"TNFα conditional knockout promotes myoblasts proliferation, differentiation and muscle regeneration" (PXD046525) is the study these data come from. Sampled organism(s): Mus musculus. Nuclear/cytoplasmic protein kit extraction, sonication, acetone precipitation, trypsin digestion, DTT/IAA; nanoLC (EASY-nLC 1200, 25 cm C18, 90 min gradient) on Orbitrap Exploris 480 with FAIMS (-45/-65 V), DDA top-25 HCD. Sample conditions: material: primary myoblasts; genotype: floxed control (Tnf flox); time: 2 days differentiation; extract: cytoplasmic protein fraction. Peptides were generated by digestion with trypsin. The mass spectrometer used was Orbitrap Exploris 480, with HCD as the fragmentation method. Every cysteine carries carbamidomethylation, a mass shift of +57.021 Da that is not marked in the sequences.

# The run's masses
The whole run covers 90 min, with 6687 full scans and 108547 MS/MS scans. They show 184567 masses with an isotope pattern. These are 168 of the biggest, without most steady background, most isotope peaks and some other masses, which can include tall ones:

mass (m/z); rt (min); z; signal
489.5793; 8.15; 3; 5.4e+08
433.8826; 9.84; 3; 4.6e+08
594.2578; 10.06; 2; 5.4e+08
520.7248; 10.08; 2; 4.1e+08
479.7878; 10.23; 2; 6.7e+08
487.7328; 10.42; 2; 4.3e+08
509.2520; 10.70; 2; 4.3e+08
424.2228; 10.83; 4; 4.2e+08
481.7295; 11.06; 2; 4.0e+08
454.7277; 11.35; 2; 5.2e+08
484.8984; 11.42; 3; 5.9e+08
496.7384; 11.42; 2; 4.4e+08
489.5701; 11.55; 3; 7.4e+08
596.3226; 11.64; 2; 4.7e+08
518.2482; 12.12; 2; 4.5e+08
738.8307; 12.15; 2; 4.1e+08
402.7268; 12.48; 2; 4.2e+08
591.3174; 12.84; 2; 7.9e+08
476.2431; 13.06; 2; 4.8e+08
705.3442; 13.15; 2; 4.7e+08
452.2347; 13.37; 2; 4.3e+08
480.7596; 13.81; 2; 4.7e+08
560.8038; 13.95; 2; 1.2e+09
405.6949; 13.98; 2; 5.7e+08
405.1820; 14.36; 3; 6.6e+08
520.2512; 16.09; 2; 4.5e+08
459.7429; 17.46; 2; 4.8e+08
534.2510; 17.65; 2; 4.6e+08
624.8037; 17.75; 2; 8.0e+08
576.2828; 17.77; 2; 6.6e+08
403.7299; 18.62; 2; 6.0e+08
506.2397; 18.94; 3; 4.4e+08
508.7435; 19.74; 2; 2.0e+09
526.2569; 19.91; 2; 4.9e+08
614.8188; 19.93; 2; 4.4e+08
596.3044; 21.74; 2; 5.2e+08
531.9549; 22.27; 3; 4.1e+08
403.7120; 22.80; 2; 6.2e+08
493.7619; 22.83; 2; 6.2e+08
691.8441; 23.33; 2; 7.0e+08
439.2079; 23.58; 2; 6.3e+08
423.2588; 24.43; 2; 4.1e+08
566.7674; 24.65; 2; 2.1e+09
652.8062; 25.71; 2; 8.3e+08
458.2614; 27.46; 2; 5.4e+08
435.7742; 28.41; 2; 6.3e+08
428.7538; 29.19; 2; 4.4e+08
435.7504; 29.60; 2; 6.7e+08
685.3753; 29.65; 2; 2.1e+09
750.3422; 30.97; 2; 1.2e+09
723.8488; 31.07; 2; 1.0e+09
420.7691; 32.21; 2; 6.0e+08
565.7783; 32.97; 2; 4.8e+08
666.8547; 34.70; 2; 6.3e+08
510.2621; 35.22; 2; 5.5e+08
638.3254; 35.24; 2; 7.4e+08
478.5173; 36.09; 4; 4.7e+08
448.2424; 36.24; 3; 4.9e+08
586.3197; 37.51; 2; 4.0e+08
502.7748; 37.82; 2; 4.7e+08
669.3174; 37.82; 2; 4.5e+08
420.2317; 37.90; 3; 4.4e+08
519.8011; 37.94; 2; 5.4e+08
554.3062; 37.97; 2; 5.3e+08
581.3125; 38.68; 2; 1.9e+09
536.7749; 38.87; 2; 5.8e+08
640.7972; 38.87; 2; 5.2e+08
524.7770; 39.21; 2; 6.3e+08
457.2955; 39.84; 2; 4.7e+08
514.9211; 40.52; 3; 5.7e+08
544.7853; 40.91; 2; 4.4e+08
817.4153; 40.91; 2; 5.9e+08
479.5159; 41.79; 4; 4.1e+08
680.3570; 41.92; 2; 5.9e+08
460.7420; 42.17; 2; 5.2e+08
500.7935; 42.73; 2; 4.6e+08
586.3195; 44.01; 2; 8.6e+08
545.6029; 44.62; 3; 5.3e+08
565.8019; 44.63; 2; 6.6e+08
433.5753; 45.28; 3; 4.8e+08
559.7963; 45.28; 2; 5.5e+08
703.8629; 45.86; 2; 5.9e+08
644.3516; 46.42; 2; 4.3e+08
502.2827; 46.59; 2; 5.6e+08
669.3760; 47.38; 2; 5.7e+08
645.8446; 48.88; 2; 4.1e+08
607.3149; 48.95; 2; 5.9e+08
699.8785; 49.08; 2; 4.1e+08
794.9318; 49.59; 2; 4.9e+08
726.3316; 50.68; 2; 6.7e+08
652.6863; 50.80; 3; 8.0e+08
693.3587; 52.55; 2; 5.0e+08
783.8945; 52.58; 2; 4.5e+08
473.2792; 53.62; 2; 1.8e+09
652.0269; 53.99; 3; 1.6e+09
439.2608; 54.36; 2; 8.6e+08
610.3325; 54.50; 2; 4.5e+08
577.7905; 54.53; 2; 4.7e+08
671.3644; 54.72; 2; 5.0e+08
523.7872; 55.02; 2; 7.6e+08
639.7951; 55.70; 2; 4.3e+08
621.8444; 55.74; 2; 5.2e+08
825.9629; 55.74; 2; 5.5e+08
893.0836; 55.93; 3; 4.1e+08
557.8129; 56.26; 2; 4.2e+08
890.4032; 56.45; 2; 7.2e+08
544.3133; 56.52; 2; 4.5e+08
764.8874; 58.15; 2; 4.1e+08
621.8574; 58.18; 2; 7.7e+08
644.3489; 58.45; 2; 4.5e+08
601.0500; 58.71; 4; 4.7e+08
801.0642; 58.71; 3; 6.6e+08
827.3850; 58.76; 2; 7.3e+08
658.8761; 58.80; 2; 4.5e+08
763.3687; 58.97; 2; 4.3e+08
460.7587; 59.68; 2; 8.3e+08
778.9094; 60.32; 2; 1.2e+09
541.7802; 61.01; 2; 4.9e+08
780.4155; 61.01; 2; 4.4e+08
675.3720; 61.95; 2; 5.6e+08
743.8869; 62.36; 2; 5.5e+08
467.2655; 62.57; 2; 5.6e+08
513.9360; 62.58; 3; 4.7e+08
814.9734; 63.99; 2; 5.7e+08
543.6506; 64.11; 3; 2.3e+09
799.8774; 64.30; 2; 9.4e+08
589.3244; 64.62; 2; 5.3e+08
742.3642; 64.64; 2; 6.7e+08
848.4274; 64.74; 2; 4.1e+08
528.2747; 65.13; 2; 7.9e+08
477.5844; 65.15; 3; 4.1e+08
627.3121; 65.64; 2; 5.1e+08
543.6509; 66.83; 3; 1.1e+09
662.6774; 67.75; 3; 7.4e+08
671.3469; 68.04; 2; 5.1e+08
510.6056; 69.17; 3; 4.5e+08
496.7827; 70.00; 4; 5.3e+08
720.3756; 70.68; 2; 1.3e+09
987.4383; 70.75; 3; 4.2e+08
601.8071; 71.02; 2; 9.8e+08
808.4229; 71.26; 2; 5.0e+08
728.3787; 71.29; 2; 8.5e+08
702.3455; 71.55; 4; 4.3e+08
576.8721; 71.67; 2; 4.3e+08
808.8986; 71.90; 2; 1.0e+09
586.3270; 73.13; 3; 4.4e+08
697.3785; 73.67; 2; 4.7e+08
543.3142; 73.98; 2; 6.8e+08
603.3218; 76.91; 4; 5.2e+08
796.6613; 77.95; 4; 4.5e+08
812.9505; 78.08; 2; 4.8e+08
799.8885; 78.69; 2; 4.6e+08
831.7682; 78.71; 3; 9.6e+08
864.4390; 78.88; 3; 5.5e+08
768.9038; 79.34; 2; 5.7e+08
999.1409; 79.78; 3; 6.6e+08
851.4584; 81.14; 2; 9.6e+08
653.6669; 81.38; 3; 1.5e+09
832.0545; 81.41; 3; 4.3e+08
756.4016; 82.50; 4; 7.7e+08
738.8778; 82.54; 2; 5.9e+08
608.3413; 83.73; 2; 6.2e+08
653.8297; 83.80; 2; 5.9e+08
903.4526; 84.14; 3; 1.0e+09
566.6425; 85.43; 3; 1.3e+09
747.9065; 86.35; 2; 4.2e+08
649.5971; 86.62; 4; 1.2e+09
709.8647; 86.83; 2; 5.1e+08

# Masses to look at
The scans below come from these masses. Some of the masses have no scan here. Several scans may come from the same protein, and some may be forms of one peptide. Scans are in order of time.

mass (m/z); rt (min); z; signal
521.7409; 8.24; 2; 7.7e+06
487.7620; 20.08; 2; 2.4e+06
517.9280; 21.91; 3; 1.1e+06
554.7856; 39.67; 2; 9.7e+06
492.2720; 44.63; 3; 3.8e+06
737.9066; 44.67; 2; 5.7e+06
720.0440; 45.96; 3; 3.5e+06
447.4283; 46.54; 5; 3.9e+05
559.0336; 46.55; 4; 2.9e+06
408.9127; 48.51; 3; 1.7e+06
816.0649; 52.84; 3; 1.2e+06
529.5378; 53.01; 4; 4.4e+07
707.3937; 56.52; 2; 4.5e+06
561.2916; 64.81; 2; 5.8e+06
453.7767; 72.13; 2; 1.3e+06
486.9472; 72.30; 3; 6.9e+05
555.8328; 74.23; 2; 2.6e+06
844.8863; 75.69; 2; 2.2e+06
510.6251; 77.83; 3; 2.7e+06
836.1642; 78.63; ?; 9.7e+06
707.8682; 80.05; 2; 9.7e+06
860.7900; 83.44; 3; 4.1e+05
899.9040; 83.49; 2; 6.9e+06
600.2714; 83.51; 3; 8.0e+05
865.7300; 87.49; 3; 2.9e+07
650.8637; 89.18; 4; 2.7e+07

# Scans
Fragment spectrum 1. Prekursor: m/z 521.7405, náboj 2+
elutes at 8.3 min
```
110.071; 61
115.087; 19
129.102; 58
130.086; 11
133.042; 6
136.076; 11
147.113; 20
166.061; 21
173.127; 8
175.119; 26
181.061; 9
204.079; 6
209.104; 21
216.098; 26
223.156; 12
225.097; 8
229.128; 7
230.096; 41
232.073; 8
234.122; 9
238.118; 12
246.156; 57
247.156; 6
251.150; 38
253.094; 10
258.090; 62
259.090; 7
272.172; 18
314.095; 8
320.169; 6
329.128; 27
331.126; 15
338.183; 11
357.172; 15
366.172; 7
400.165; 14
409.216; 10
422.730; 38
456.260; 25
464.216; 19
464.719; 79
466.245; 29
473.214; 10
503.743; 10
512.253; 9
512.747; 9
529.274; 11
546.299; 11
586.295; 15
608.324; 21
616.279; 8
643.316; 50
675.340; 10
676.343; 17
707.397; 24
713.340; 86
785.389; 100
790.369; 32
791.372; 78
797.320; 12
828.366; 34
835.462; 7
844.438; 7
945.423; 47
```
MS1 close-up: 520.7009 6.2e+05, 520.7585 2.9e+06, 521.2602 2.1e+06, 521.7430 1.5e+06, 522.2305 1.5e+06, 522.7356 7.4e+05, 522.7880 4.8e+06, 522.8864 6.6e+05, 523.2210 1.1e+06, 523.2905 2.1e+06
Fragment annotation: imm. C(cam) (133.042), y1+ (175.119), y2-NH3+ (229.128), a2+ (230.096), y2+ (246.156), b2+ (258.090), b3+ (329.128), b4+ (400.165), y10++ (473.214), y5+ (529.274), y6+ (586.295), y7+ (643.316), y9+ (785.389), b9+ (797.320), y10+ (945.423)
ID: PCAAGGPADAR - secure, 99%

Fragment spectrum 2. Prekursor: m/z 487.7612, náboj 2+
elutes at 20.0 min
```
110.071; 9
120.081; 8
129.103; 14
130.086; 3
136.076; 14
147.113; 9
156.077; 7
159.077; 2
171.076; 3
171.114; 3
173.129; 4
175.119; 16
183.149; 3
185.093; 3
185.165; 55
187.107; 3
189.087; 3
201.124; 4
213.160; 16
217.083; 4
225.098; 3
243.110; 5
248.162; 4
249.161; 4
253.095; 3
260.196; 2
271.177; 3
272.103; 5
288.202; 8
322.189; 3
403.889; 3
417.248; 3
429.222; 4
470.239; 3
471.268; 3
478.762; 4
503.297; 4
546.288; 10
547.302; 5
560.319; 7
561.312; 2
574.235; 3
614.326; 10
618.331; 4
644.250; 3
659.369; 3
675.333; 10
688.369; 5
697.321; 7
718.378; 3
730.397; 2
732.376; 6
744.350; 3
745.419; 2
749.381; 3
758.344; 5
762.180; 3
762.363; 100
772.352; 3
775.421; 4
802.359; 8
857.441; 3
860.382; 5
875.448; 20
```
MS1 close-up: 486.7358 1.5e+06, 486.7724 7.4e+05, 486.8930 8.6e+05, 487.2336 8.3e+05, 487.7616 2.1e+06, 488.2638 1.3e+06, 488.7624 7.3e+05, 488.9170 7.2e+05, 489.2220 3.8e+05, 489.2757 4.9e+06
Fragment annotation: internal LS-CO (173.129), y1+ (175.119), a2+ (185.165), internal SE-CO (189.087), internal LS (201.124), b2+ (213.160), internal SE (217.083), y2-NH3+ (271.177), y2+ (288.202), y3+ (417.248), y7-H2O++ (429.222), y4+ (546.288), y5+ (675.333), y6-H2O+ (744.350), y6+ (762.363), y7-H2O+ (857.441), y7+ (875.448)
ID: VLSEEEIR - secure, 99%

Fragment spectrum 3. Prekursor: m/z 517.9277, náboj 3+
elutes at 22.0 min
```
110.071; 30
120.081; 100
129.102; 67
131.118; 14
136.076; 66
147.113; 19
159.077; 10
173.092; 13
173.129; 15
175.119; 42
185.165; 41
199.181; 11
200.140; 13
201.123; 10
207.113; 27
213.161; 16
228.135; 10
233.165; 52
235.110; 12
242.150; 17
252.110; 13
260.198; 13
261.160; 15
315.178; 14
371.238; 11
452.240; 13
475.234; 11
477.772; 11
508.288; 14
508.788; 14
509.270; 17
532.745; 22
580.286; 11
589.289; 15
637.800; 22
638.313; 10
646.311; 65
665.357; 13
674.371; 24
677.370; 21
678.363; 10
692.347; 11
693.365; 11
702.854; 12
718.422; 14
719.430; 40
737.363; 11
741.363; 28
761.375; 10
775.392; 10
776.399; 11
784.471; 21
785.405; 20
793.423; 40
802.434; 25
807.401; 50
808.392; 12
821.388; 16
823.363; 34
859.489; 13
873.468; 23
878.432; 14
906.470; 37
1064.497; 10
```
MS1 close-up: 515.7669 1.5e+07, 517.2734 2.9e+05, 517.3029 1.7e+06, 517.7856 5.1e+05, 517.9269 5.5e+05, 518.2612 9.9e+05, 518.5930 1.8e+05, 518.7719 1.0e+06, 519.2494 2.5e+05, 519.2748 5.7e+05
Fragment annotation: imm. H (110.071), imm. F (120.081), y1+ (175.119), a2+ (233.165), b2+ (261.160), y9++ (475.234), y10++ (532.745), b11-H2O++ (580.286), b11++ (589.289), y12-NH3++ (637.800), y12++ (646.311), y13++ (702.854), y7+ (741.363), y8+ (878.432), y10+ (1064.497)
ID: FLNIDAHGHTAAER - secure, 99%

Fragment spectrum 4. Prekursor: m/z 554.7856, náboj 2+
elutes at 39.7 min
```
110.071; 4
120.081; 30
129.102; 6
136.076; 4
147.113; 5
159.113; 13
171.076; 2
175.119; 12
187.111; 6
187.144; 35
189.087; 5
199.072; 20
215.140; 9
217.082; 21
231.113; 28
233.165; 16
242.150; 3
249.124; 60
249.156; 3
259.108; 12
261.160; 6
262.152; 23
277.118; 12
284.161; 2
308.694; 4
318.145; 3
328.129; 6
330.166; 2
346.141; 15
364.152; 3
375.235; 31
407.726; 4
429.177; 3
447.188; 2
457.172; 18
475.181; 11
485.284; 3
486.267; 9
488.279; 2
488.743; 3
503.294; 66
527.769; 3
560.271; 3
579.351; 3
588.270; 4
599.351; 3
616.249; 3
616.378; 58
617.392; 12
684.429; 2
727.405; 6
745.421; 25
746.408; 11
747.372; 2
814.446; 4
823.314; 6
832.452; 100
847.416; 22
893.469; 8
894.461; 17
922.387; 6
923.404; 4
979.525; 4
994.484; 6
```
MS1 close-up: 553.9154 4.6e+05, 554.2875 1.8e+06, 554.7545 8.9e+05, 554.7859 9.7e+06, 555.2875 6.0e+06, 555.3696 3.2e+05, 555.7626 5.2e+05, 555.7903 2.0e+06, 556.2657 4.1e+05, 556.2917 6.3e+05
Fragment annotation: imm. F (120.081), y1+ (175.119), internal SE-CO (189.087), internal SE-H2O (199.072), internal SE (217.082), internal IQ (242.150), a2+ (249.124), b2-H2O+ (259.108), y2+ (262.152), b2+ (277.118), y5++ (308.694), internal SEI (330.166), b3-H2O+ (346.141), b3+ (364.152), y3+ (375.235), y7-H2O++ (407.726), b4-H2O+ (475.181), y4-H2O+ (485.284), y4-NH3+ (486.267), y4+ (503.294), b5-H2O+ (588.270), y5-NH3+ (599.351), y5+ (616.378), y6-H2O+ (727.405), y6+ (745.421), y7-H2O+ (814.446), y7+ (832.452), b7+ (847.416), y8+ (979.525)
ID: EFSEIQLSR - secure, 99%

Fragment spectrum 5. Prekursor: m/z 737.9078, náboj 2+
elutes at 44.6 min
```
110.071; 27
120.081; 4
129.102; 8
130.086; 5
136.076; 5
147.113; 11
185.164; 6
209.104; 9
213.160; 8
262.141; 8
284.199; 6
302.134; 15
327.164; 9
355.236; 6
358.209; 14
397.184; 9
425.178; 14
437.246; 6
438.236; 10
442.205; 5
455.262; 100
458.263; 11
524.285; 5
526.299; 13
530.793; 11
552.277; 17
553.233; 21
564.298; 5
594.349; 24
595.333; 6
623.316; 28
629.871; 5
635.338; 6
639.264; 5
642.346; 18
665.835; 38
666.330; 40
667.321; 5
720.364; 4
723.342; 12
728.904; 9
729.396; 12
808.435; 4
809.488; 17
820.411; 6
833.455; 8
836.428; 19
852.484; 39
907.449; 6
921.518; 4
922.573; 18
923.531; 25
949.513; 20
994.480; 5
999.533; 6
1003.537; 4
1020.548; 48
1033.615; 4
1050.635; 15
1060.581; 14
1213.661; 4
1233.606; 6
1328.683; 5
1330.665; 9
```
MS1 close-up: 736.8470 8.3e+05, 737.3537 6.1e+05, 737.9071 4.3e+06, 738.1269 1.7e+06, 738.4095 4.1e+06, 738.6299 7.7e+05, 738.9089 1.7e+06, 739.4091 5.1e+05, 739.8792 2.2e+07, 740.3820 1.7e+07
Fragment annotation: imm. H (110.071), y1-H2O+ (129.102), y1-NH3+ (130.086), y1+ (147.113), internal AH (209.104), internal LGL (284.199), internal GLLA (355.236), y3+ (358.209), a4+ (397.184), b4+ (425.178), y4-NH3+ (438.236), y4+ (455.262), y5+ (526.299), b5+ (553.233), y11++ (594.349), y12++ (629.871), b7+ (723.342), parent-H2O++ (728.904), parent-NH3++ (729.396), a8+ (808.435), y8+ (809.488), b8+ (836.428), a9+ (921.518), y9+ (922.573), b9+ (949.513), b10+ (1020.548), y10-NH3+ (1033.615), y10+ (1050.635)
ID: DTAHQLGLLAPPNK - secure, 99%

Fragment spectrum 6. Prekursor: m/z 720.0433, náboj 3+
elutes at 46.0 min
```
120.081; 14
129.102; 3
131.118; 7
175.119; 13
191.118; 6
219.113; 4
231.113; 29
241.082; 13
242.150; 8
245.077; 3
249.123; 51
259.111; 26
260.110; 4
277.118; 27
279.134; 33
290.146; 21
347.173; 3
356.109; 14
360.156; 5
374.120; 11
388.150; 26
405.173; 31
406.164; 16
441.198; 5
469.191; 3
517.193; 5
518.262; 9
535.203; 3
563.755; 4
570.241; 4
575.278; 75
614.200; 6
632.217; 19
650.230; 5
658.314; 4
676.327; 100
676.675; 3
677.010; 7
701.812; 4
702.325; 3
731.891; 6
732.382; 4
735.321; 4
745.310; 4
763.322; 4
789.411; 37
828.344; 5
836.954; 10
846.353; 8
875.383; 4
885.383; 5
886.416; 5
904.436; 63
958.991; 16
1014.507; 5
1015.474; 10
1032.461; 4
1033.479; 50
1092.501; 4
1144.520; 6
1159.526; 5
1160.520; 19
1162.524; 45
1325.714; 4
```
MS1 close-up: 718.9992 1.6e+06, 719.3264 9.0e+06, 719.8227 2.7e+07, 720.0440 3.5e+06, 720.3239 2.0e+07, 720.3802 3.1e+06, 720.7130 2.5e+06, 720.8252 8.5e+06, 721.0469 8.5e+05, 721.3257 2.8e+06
Fragment annotation: y1-H2O+ (129.102), b2+ (242.150), b4-NH3+ (469.191), y13++ (731.891), y15++ (836.954), y17++ (958.991), y18-NH3++ (1014.507), y12+ (1325.714)
ID: LQDEPIHGEQLDSHVSLLK - uncertain, 60%

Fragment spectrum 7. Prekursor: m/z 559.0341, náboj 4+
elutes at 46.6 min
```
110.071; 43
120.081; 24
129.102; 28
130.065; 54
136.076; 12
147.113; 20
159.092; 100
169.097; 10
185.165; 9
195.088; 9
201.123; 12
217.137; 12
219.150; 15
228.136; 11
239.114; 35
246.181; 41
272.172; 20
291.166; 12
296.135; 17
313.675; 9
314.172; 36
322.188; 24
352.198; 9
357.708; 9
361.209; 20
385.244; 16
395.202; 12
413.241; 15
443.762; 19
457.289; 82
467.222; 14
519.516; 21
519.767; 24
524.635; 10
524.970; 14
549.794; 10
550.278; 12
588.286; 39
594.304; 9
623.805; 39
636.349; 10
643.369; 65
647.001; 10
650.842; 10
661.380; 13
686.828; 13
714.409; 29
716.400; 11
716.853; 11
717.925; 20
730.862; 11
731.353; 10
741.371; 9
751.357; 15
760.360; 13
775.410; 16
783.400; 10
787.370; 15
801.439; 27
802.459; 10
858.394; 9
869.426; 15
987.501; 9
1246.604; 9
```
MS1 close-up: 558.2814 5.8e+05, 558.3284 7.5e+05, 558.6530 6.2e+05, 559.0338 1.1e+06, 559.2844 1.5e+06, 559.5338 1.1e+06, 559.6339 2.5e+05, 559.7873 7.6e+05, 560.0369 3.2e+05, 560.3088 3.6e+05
Fragment annotation: imm. H (110.071), imm. W (159.092), y2+ (272.172), b3+ (296.135), y5-NH3++ (313.675), internal LEA (314.172), y5++ (322.188), y6++ (357.708), b4+ (395.202), y4+ (457.289), b8++ (467.222), y17++++ (519.516), y17++++ 13C (519.767), b10++ (588.286), y10++ (594.304), b11++ (623.805), b6+ (636.349), y5+ (643.369), y11++ (650.842), y6+ (714.409), y12++ (730.862), b13-H2O++ (751.357), b13++ (760.360), b14-NH3++ (787.370), y7+ (801.439), b11+ (1246.604)
ID: ASHVIQHCLEAWSAWGKPR - secure, 99%

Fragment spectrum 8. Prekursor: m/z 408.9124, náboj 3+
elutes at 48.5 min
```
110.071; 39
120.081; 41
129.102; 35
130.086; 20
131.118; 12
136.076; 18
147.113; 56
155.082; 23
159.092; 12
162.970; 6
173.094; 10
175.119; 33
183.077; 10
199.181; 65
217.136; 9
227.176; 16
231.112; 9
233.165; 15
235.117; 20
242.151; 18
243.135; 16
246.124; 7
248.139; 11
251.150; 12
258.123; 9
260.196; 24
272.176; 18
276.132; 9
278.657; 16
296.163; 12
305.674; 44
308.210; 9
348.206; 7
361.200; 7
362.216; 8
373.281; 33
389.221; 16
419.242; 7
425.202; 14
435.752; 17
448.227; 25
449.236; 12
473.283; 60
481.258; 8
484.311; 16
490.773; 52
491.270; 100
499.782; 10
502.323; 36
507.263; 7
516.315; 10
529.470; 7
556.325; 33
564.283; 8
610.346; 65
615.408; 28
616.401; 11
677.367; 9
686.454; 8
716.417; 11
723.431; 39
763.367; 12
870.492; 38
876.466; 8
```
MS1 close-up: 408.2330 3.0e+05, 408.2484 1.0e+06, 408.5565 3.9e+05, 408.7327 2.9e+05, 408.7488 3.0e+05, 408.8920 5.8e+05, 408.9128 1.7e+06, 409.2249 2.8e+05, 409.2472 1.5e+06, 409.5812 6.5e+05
Fragment annotation: imm. H (110.071), imm. F (120.081), y1+ (175.119), a2+ (199.181), b2+ (227.176), internal IQ (242.151), internal LH (251.150), y5++ (305.674), y6++ (362.216), internal IQF (389.221), y7++ (435.752), y4+ (473.283), y8-NH3++ (491.270), y8++ (499.782), y9++ (556.325), y5+ (610.346), y6+ (723.431), y7+ (870.492)
ID: IIQFLHGQLR - secure, 99%

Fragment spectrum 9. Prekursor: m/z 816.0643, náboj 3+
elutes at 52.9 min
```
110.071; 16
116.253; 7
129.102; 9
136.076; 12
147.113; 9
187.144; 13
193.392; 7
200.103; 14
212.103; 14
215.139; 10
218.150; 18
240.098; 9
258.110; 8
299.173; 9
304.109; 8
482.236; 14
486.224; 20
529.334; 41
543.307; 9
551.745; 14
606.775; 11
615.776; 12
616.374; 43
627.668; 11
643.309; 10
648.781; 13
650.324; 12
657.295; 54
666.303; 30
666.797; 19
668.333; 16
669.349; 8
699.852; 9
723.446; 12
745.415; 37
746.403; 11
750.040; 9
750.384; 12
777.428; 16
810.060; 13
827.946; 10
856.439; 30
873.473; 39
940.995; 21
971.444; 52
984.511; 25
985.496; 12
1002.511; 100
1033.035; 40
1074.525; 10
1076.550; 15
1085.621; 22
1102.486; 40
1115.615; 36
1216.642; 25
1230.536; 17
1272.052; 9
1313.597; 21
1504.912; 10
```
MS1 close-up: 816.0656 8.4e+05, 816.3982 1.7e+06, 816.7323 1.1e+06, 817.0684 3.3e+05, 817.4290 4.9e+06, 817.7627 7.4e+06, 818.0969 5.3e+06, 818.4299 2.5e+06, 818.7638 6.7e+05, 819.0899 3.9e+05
Fragment annotation: imm. H (110.071), y1-H2O+ (129.102), y1+ (147.113), internal TI-CO (187.144), internal TI (215.139), y2+ (218.150), internal EQ-H2O (240.098), internal EQ (258.110), b5+ (482.236), b10++ (486.224), y5+ (529.334), b11++ (551.745), b12-H2O++ (606.775), b12++ (615.776), y6+ (616.374), b7-H2O+ (650.324), b13-H2O++ (657.295), b13++ (666.303), b7+ (668.333), y7+ (745.415), parent-H2O+++ (810.060), y8-NH3+ (856.439), y8+ (873.473), b10+ (971.444), y9-H2O+ (984.511), y9-NH3+ (985.496), y9+ (1002.511), b11+ (1102.486), y11+ (1216.642), b12+ (1230.536), b13-H2O+ (1313.597)
ID: SGISHSVTSDMQTIEQESPTLAK - secure, 99%

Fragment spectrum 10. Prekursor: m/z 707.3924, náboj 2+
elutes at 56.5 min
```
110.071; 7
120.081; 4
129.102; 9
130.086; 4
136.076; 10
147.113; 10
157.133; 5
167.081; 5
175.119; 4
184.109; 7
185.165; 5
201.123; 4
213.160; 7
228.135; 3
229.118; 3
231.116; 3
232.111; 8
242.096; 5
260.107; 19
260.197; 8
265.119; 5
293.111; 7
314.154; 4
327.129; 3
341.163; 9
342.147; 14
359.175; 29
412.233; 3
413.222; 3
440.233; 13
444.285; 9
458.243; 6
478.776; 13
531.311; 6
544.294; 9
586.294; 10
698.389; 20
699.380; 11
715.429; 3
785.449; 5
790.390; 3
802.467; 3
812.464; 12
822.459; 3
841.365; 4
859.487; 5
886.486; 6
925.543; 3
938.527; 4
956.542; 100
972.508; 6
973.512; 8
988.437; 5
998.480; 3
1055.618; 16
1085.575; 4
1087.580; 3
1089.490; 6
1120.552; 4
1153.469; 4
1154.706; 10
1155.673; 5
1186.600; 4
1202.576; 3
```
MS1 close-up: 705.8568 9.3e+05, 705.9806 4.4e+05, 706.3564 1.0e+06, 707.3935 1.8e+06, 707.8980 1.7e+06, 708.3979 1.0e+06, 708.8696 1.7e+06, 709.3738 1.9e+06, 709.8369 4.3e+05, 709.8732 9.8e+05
Fragment annotation: y1-H2O+ (129.102), y1-NH3+ (130.086), y1+ (147.113), internal SL (201.123), internal MV (231.116), a2+ (232.111), b2-H2O+ (242.096), b2+ (260.107), y2+ (260.197), b3-H2O+ (341.163), b3-NH3+ (342.147), b3+ (359.175), b4-H2O+ (440.233), y4+ (444.285), b4+ (458.243), y10++ (478.776), y5+ (531.311), parent-H2O++ (698.389), y7+ (715.429), y8-NH3+ (785.449), y8+ (802.467), y9+ (859.487), y10-H2O+ (938.527), y10+ (956.542), y11+ (1055.618)
ID: QMVVPGSLASPSLK - secure, 99%
Further peaks fit a co-eluting peptide: AGVTCIILPAENR [z=2] - y1+ (175.119), b3+ (228.135), y5+ (586.294), y6+ (699.380), y7+ (812.464), y8+ (925.543), y9+ (1085.575)

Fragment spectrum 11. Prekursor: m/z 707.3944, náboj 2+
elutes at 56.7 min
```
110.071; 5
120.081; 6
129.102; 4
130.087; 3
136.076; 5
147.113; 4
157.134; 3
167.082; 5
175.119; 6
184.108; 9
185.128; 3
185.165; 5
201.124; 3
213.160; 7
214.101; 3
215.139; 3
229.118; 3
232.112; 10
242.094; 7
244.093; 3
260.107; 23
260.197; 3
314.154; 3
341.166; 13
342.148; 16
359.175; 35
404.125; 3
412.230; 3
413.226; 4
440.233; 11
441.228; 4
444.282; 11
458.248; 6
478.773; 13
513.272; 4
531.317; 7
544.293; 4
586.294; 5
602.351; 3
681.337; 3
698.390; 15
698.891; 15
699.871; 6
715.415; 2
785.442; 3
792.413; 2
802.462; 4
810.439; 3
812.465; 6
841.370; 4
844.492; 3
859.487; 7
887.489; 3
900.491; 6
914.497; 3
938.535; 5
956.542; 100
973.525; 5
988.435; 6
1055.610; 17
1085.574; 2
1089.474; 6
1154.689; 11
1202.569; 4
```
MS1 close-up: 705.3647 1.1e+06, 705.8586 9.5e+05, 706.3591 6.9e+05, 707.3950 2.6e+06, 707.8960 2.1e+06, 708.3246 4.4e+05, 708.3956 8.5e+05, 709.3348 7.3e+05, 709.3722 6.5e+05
Same precursor as scan 10 and at about the same time. Recurring here: scan 10's y2+, y4+, y5+, y8+, y9+, y10+, y10++ and y11+.
Fragment annotation: y1-H2O+ (129.102), y1-NH3+ (130.087), y1+ (147.113), internal LA-CO (157.134), internal LA (185.128), internal SL (201.124), a2+ (232.112), b2-H2O+ (242.094), b2+ (260.107), y2+ (260.197), b3-H2O+ (341.166), b3-NH3+ (342.148), b3+ (359.175), b4-H2O+ (440.233), y4+ (444.282), b4+ (458.248), y10++ (478.773), y5+ (531.317), y6+ (602.351), b7-H2O+ (681.337), parent-H2O++ (698.390), parent-H2O++ 13C (698.891), y8-NH3+ (785.442), y8+ (802.462), y9+ (859.487), y10-H2O+ (938.535), y10+ (956.542), y11+ (1055.610), y12+ (1154.689)
ID: QMVVPGSLASPSLK - secure, 99%

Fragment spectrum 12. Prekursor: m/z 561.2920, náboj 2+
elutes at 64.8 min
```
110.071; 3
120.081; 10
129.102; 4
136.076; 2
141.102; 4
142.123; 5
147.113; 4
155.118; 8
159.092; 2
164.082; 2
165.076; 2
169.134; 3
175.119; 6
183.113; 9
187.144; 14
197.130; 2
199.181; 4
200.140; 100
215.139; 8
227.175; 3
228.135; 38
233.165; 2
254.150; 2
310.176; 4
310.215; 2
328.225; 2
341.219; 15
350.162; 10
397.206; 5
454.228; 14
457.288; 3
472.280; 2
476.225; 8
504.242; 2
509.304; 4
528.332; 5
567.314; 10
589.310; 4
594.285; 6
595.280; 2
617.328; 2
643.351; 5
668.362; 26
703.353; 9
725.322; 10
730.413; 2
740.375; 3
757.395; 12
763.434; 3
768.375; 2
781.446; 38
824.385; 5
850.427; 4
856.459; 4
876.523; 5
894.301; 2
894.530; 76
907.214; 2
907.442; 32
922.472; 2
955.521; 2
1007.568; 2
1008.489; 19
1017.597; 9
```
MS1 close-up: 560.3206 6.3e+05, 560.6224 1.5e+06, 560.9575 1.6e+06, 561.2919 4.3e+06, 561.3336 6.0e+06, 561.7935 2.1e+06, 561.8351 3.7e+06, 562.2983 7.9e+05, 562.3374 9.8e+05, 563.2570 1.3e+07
Fragment annotation: imm. F (120.081), imm. W (159.092), y1+ (175.119), a2+ (187.144), b2-H2O+ (197.130), b2+ (215.139), b3-H2O+ (254.150), y7++ (454.228), y3+ (476.225), y4+ (589.310), y5+ (703.353), y6+ (850.427), y7+ (907.442), y8+ (1008.489)
ID: ITGFNIWDR - secure, 99%
Further peaks fit a co-eluting peptide: NILLTIGSYK [z=2] - y1+ (147.113), b2+ (228.135), y2+ (310.176), b3+ (341.219), y3+ (397.206), y5+ (567.314), y6+ (668.362), y7+ (781.446), y8+ (894.530)

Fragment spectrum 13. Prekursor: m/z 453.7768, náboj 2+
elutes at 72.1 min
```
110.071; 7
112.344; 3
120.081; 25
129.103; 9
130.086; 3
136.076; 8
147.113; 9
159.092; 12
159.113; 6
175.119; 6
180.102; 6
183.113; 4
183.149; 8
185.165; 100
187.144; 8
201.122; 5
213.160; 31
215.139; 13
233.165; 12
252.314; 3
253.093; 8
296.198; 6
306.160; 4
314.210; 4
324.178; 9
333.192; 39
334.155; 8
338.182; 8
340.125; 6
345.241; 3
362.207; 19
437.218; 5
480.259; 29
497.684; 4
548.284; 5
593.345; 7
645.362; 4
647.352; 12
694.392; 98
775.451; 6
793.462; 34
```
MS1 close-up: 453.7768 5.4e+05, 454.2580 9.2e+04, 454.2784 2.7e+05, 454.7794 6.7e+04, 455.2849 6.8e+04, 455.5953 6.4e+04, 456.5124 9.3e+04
Fragment annotation: imm. F (120.081), y1-H2O+ (129.103), y1-NH3+ (130.086), y1+ (147.113), imm. W (159.092), internal VT-H2O (183.113), a2+ (185.165), internal TL-CO (187.144), internal VT (201.122), b2+ (213.160), internal TL (215.139), b3-H2O+ (296.198), internal FW-CO (306.160), b3+ (314.210), y2+ (333.192), internal FW (334.155), internal TLF (362.207), y3+ (480.259), internal TLFW (548.284), y4+ (593.345), y5+ (694.392), y6-H2O+ (775.451), y6+ (793.462)
ID: IVTLFWK - secure, 99%

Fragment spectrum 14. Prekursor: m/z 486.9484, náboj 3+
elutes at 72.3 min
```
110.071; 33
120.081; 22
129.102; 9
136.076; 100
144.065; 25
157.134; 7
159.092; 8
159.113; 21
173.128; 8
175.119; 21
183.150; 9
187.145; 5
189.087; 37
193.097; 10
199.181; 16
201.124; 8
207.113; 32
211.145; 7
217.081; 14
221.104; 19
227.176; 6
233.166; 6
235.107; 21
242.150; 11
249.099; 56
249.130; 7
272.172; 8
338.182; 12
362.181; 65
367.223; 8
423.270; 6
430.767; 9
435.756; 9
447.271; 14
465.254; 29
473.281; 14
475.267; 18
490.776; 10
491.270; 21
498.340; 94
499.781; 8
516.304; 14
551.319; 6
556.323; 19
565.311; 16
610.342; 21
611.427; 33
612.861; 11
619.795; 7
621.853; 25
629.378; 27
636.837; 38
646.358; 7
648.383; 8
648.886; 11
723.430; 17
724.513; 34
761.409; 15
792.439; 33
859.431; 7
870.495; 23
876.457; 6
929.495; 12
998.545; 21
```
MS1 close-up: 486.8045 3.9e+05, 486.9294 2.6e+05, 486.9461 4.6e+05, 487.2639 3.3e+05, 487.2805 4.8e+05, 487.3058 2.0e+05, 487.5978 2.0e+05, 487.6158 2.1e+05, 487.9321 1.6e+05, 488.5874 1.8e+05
Against scan 8, this peptide measures about 234.11 Da heavier. Shared peaks include that scan's y1+, y4+, y5+, y6+, y7+, y7++, y8++ and y9++.
Fragment annotation: imm. H (110.071), imm. F (120.081), imm. Y (136.076), y1+ (175.119), a2+ (207.113), b2+ (235.107), y7++ (435.756), y4+ (473.281), y8-NH3++ (491.270), y8++ (499.781), y9++ (556.323), y5+ (610.342), y10++ (612.861), y11++ (648.383), y11++ 13C (648.886), y6+ (723.430), y7+ (870.495), y8+ (998.545)
ID: YAIIQFLHGQLR - secure, 99%

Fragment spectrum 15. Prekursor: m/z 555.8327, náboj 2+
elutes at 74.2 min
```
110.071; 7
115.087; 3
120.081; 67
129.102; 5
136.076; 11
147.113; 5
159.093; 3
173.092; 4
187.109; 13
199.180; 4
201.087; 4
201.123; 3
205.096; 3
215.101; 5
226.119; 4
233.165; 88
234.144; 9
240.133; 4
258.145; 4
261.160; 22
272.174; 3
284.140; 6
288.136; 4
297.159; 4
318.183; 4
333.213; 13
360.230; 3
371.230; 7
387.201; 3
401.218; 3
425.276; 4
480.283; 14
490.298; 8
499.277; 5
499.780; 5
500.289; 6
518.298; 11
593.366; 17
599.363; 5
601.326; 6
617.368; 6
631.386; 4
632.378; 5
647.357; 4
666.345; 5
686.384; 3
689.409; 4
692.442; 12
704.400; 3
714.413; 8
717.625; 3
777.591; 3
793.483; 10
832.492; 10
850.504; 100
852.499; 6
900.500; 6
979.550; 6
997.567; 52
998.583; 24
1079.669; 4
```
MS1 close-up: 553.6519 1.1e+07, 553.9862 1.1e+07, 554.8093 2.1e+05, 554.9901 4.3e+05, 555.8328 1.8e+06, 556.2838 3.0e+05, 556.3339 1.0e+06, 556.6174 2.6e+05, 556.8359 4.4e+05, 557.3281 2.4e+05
Fragment annotation: imm. F (120.081), y1-H2O+ (129.102), y1+ (147.113), internal VS (187.109), internal TV (201.123), internal FG (205.096), a2+ (233.165), y2+ (234.144), internal GTV-H2O (240.133), internal GTV (258.145), b2+ (261.160), b3+ (318.183), y3+ (333.213), internal VLF (360.230), internal GTVL (371.230), b4-H2O+ (401.218), y4+ (480.283), b5-H2O+ (500.289), b5+ (518.298), y5+ (593.366), b6+ (631.386), y6+ (692.442), y7+ (793.483), y8-H2O+ (832.492), y8+ (850.504), y9-H2O+ (979.550), y9+ (997.567)
ID: IFGTVLFVSK - secure, 99%

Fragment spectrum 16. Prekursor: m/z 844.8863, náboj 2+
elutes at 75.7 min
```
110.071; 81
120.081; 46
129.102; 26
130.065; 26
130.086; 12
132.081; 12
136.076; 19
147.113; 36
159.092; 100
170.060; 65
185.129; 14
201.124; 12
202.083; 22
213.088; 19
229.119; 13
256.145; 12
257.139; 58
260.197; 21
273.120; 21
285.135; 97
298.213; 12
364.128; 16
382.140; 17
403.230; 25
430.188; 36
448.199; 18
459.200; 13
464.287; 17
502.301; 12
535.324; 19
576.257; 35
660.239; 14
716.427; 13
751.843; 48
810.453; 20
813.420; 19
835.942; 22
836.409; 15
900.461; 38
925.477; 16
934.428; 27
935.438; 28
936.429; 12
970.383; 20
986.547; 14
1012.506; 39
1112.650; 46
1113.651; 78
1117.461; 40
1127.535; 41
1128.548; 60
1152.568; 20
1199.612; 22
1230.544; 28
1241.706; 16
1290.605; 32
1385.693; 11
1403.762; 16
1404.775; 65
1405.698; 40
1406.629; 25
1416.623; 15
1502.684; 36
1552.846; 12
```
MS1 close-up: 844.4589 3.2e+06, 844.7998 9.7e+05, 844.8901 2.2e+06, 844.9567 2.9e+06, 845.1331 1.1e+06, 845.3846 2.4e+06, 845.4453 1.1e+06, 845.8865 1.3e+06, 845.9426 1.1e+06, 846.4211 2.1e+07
Fragment annotation: imm. F (120.081), y1-H2O+ (129.102), y1-NH3+ (130.086), imm. Y (136.076), y1+ (147.113), imm. W (159.092), a2+ (256.145), y2+ (260.197), y4+ (464.287), y5+ (535.324), y13++ (751.843), y7+ (810.453), y8+ (925.477), y9+ (1012.506), y10+ (1127.535), y11+ (1290.605), y13+ (1502.684)
ID: WPDYDSDFQAGFIK - secure, 99%

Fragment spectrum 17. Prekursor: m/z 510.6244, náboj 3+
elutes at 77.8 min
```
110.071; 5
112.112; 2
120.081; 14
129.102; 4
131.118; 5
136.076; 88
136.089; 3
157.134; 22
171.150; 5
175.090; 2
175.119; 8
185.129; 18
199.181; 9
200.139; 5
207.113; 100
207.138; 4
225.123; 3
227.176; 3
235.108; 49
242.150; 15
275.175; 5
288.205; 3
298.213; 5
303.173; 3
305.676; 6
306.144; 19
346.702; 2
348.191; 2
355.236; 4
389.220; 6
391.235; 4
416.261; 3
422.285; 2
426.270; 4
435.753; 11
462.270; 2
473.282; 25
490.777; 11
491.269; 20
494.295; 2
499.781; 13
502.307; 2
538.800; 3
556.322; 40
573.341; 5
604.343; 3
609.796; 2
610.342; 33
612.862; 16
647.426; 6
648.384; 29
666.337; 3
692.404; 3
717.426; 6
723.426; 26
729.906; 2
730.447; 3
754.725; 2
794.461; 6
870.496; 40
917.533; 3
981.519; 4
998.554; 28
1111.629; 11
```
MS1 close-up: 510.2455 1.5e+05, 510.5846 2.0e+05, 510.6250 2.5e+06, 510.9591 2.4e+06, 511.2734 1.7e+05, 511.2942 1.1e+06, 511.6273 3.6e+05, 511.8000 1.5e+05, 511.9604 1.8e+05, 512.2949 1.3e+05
Relative to scan 14, the neutral mass is about 71.03 Da heavier. The peaks in common include scan 14's y6+, y7+, y7++, y8+, y8++, y9++, y10++ and y11++. Shifted by that mass: scan 14's b2+ to 306.144 (b3+ here).
Fragment annotation: imm. H (110.071), imm. F (120.081), imm. Y (136.076), internal AI-CO (157.134), y1+ (175.119), internal AI (185.129), internal II-CO (199.181), a2+ (207.113), internal II (227.176), b2+ (235.108), internal IQ (242.150), y2+ (288.205), internal AII (298.213), y5++ (305.676), b3+ (306.144), internal YAI (348.191), internal IIQ (355.236), internal IQF (389.220), y3+ (416.261), internal AIIQ (426.270), y7++ (435.753), y4+ (473.282), y8-NH3++ (491.269), y8++ (499.781), y9++ (556.322), y5+ (610.342), y10++ (612.862), y11++ (648.384), y6+ (723.426), y7+ (870.496), y8-NH3+ (981.519), y8+ (998.554), y9+ (1111.629)
ID: AYAIIQFLHGQLR - secure, 99%

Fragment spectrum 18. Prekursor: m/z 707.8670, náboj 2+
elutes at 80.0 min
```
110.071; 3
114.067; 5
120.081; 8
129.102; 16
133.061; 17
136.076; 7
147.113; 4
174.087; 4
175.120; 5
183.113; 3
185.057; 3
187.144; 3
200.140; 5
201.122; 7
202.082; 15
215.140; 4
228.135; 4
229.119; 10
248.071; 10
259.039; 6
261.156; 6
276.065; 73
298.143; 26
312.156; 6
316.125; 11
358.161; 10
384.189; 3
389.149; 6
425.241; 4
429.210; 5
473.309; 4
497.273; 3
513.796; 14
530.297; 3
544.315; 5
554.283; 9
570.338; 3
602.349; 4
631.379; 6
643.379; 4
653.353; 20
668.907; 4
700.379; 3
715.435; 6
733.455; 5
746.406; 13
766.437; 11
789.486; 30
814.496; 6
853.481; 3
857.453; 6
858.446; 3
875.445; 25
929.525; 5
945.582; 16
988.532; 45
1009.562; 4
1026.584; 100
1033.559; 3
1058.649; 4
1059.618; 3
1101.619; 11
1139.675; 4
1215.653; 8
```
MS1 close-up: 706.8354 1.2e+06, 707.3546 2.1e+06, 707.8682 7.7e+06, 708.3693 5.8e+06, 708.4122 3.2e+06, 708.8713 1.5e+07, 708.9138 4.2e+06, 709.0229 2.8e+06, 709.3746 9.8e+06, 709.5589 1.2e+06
Fragment annotation: y1-H2O+ (129.102), y1+ (147.113), a2+ (248.071), y2+ (261.156), b2+ (276.065), internal PDV (312.156), b3+ (389.149), internal IPDV (425.241), y4+ (473.309), y9++ (513.796), internal PDVLE (554.283), y10++ (570.338), y5+ (602.349), internal PDVLEV (653.353), y6+ (715.435), y7+ (814.496), y8+ (929.525), y9-NH3+ (1009.562), y9+ (1026.584), y10+ (1139.675)
ID: DCIPDVLEVINK - secure, 99%

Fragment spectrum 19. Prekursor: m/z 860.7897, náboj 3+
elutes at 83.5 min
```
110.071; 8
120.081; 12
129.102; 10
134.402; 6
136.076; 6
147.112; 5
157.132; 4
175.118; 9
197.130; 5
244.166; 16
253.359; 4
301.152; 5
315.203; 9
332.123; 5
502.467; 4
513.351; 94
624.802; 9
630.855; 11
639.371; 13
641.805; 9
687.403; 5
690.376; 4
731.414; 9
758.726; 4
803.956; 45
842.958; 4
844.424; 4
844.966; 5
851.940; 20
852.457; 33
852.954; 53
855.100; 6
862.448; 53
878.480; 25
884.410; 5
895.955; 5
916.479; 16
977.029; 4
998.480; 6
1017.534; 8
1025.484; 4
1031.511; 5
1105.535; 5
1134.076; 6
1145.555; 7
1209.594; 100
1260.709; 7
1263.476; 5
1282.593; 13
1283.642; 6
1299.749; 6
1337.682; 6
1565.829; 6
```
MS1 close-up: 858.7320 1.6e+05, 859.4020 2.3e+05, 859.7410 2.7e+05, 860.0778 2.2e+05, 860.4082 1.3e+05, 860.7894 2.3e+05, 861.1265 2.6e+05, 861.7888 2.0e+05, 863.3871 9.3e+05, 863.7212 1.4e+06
Fragment annotation: imm. H (110.071), imm. F (120.081), y1-H2O+ (129.102), y1+ (147.112), y2+ (244.166), b3+ (301.152), y3+ (315.203), y11++ (641.805), y6+ (690.376), b7+ (731.414), y15++ (851.940), parent-NH3+++ (855.100), b8+ (878.480), y8+ (916.479), y18++ (1017.534), y9+ (1031.511), y10+ (1145.555), y11+ (1282.593)
ID: KGDFVALFPPLIHNDPEIFDAPK - secure, 99%

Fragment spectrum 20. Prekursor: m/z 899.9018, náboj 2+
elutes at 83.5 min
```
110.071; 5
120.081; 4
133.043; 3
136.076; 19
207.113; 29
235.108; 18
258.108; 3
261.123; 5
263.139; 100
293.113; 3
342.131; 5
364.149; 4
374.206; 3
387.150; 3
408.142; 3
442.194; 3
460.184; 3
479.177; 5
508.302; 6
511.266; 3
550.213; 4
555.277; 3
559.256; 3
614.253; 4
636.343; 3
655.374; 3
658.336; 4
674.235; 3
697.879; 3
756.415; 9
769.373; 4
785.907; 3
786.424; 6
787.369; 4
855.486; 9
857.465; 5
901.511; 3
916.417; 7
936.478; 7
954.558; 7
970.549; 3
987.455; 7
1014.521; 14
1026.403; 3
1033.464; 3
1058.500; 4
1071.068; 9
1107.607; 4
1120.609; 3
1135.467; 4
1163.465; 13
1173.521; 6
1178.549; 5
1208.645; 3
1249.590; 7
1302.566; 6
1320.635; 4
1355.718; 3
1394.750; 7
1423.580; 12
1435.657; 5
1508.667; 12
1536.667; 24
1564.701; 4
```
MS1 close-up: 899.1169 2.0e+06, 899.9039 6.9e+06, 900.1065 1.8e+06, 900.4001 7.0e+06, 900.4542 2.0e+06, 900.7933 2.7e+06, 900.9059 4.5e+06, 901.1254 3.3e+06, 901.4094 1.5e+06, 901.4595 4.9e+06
Fragment annotation: imm. H (110.071), imm. F (120.081), imm. Y (136.076), a2+ (207.113), b2+ (235.108), internal DAA (258.108), internal PY (261.123), y2+ (263.139), internal YE (293.113), b3+ (364.149), internal PYI (374.206), internal EDAA (387.150), internal YED (408.142), b4+ (479.177), internal HPYI (511.266), b5+ (550.213), y5+ (636.343), b9+ (1026.403), a10+ (1135.467), b10+ (1163.465), y9+ (1178.549), y10+ (1249.590), y11+ (1320.635), b12+ (1423.580), y12+ (1435.657), a13+ (1508.667), b13+ (1536.667), y13+ (1564.701)
ID: AYEDAAEEFHPYIPF - secure, 99%

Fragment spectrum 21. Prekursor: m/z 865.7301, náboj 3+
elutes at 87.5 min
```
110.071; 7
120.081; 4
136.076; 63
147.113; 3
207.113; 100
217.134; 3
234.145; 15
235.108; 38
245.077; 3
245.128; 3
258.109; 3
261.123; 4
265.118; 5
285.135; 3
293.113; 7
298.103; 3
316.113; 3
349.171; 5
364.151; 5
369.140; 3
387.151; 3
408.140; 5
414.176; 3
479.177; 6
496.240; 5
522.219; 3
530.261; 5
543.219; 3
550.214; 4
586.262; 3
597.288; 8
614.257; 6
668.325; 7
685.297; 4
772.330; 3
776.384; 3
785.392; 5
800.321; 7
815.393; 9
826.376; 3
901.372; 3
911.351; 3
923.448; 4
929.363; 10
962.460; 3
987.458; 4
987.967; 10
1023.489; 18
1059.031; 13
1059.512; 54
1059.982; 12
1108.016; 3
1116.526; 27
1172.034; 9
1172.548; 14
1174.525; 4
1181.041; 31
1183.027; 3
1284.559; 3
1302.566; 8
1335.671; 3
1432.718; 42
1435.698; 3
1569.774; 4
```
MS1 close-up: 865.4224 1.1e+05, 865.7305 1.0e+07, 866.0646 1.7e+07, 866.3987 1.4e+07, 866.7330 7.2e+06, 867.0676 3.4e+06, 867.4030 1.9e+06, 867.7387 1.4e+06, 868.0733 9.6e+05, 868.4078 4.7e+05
Compared with scan 20, this peptide measures about 796.38 Da heavier. Recurring here: that scan's b2+, b3+, b4+ and b5+. Shifted by that mass: scan 20's y2+ to 1059.512 (y9+ here), y5+ to 1432.718 (y12+ here).
Fragment annotation: imm. H (110.071), imm. F (120.081), imm. Y (136.076), y1+ (147.113), a2+ (207.113), internal PF-CO (217.134), y2+ (234.145), b2+ (235.108), internal ED (245.077), internal PF (245.128), internal DAA (258.109), internal PY (261.123), internal YE-CO (265.118), internal FH (285.135), internal YE (293.113), internal EDA-H2O (298.103), internal EDA (316.113), y3+ (349.171), b3+ (364.151), internal EDAA (387.151), internal YED (408.140), internal EFH (414.176), b4+ (479.177), y4+ (496.240), a5+ (522.219), y9++ (530.261), internal EEFH (543.219), b5+ (550.214), y5+ (597.288), y6+ (668.325), y13-H2O++ (776.384), y13++ (785.392), y7+ (815.393), y15++ (923.448), y8+ (962.460), y16++ (987.967), y17++ (1023.489), y9+ (1059.512), y19++ (1116.526), y20-H2O++ (1172.034), y20++ (1181.041), y11+ (1335.671), y12+ (1432.718), y13+ (1569.774)
ID: AYEDAAEEFHPYIPFFATFDSK - secure, 99%

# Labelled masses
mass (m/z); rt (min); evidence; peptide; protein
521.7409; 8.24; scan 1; PCAAGGPADAR; Ptx3
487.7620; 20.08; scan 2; VLSEEEIR; Ptx3
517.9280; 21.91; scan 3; FLNIDAHGHTAAER; gag-pol
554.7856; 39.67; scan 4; EFSEIQLSR; Mthfd1l
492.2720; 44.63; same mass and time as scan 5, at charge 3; DTAHQLGLLAPPNK; Osmr
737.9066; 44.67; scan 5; DTAHQLGLLAPPNK; Osmr
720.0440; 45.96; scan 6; LQDEPIHGEQLDSHVSLLK (uncertain); Osmr, if the peptide is right
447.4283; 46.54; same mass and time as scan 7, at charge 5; ASHVIQHCLEAWSAWGKPR; gag-pol
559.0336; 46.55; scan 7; ASHVIQHCLEAWSAWGKPR; gag-pol
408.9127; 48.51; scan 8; IIQFLHGQLR; Sgta
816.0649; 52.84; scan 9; SGISHSVTSDMQTIEQESPTLAK; Arfgap3
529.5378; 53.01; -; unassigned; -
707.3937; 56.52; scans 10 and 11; QMVVPGSLASPSLK; Osmr
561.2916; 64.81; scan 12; ITGFNIWDR; Ptx3
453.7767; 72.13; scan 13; IVTLFWK; Osmr
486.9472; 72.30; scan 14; YAIIQFLHGQLR; Sgta
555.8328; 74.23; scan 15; IFGTVLFVSK; Osmr
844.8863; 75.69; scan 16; WPDYDSDFQAGFIK; Osmr
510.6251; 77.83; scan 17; AYAIIQFLHGQLR; Sgta
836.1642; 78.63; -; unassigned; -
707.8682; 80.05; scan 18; DCIPDVLEVINK; Osmr
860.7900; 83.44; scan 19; KGDFVALFPPLIHNDPEIFDAPK; Cyp7b1
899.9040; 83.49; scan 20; AYEDAAEEFHPYIPF; Casq1
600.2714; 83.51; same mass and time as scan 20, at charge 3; AYEDAAEEFHPYIPF; Casq1
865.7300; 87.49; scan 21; AYEDAAEEFHPYIPFFATFDSK; Casq1
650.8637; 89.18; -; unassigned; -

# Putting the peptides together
- Scans 1, 2 and 12: 3 peptides of Pentraxin-related protein PTX3 (Ptx3, P48759). These scans cover residues 102-112 and 333-349 of its 381 residues.
- Scans 3 and 7: 2 peptides of Putative gag-pol protein (gag-pol, Q1W5W7). These scans cover residues 859-877 and 957-970 of its 1067 residues.
- Scans 5, 10, 11, 13, 15, 16 and 18: 6 peptides of Oncostatin-M-specific receptor subunit beta (Osmr, O70458). These scans cover residues 223-232, 445-451, 642-655, 797-808, 873-886 and 942-955 of its 971 residues. Scan 6 may belong here too.
- Scans 8, 14 and 17: 3 peptides of Small glutamine-rich tetratricopeptide repeat-containing protein alpha (Sgta, Q8BJU0). These scans cover residues 8-20 of its 315 residues.
- Scans 20 and 21: 2 peptides of Calsequestrin-1 (Casq1, O09165). These scans cover residues 196-217 of its 405 residues.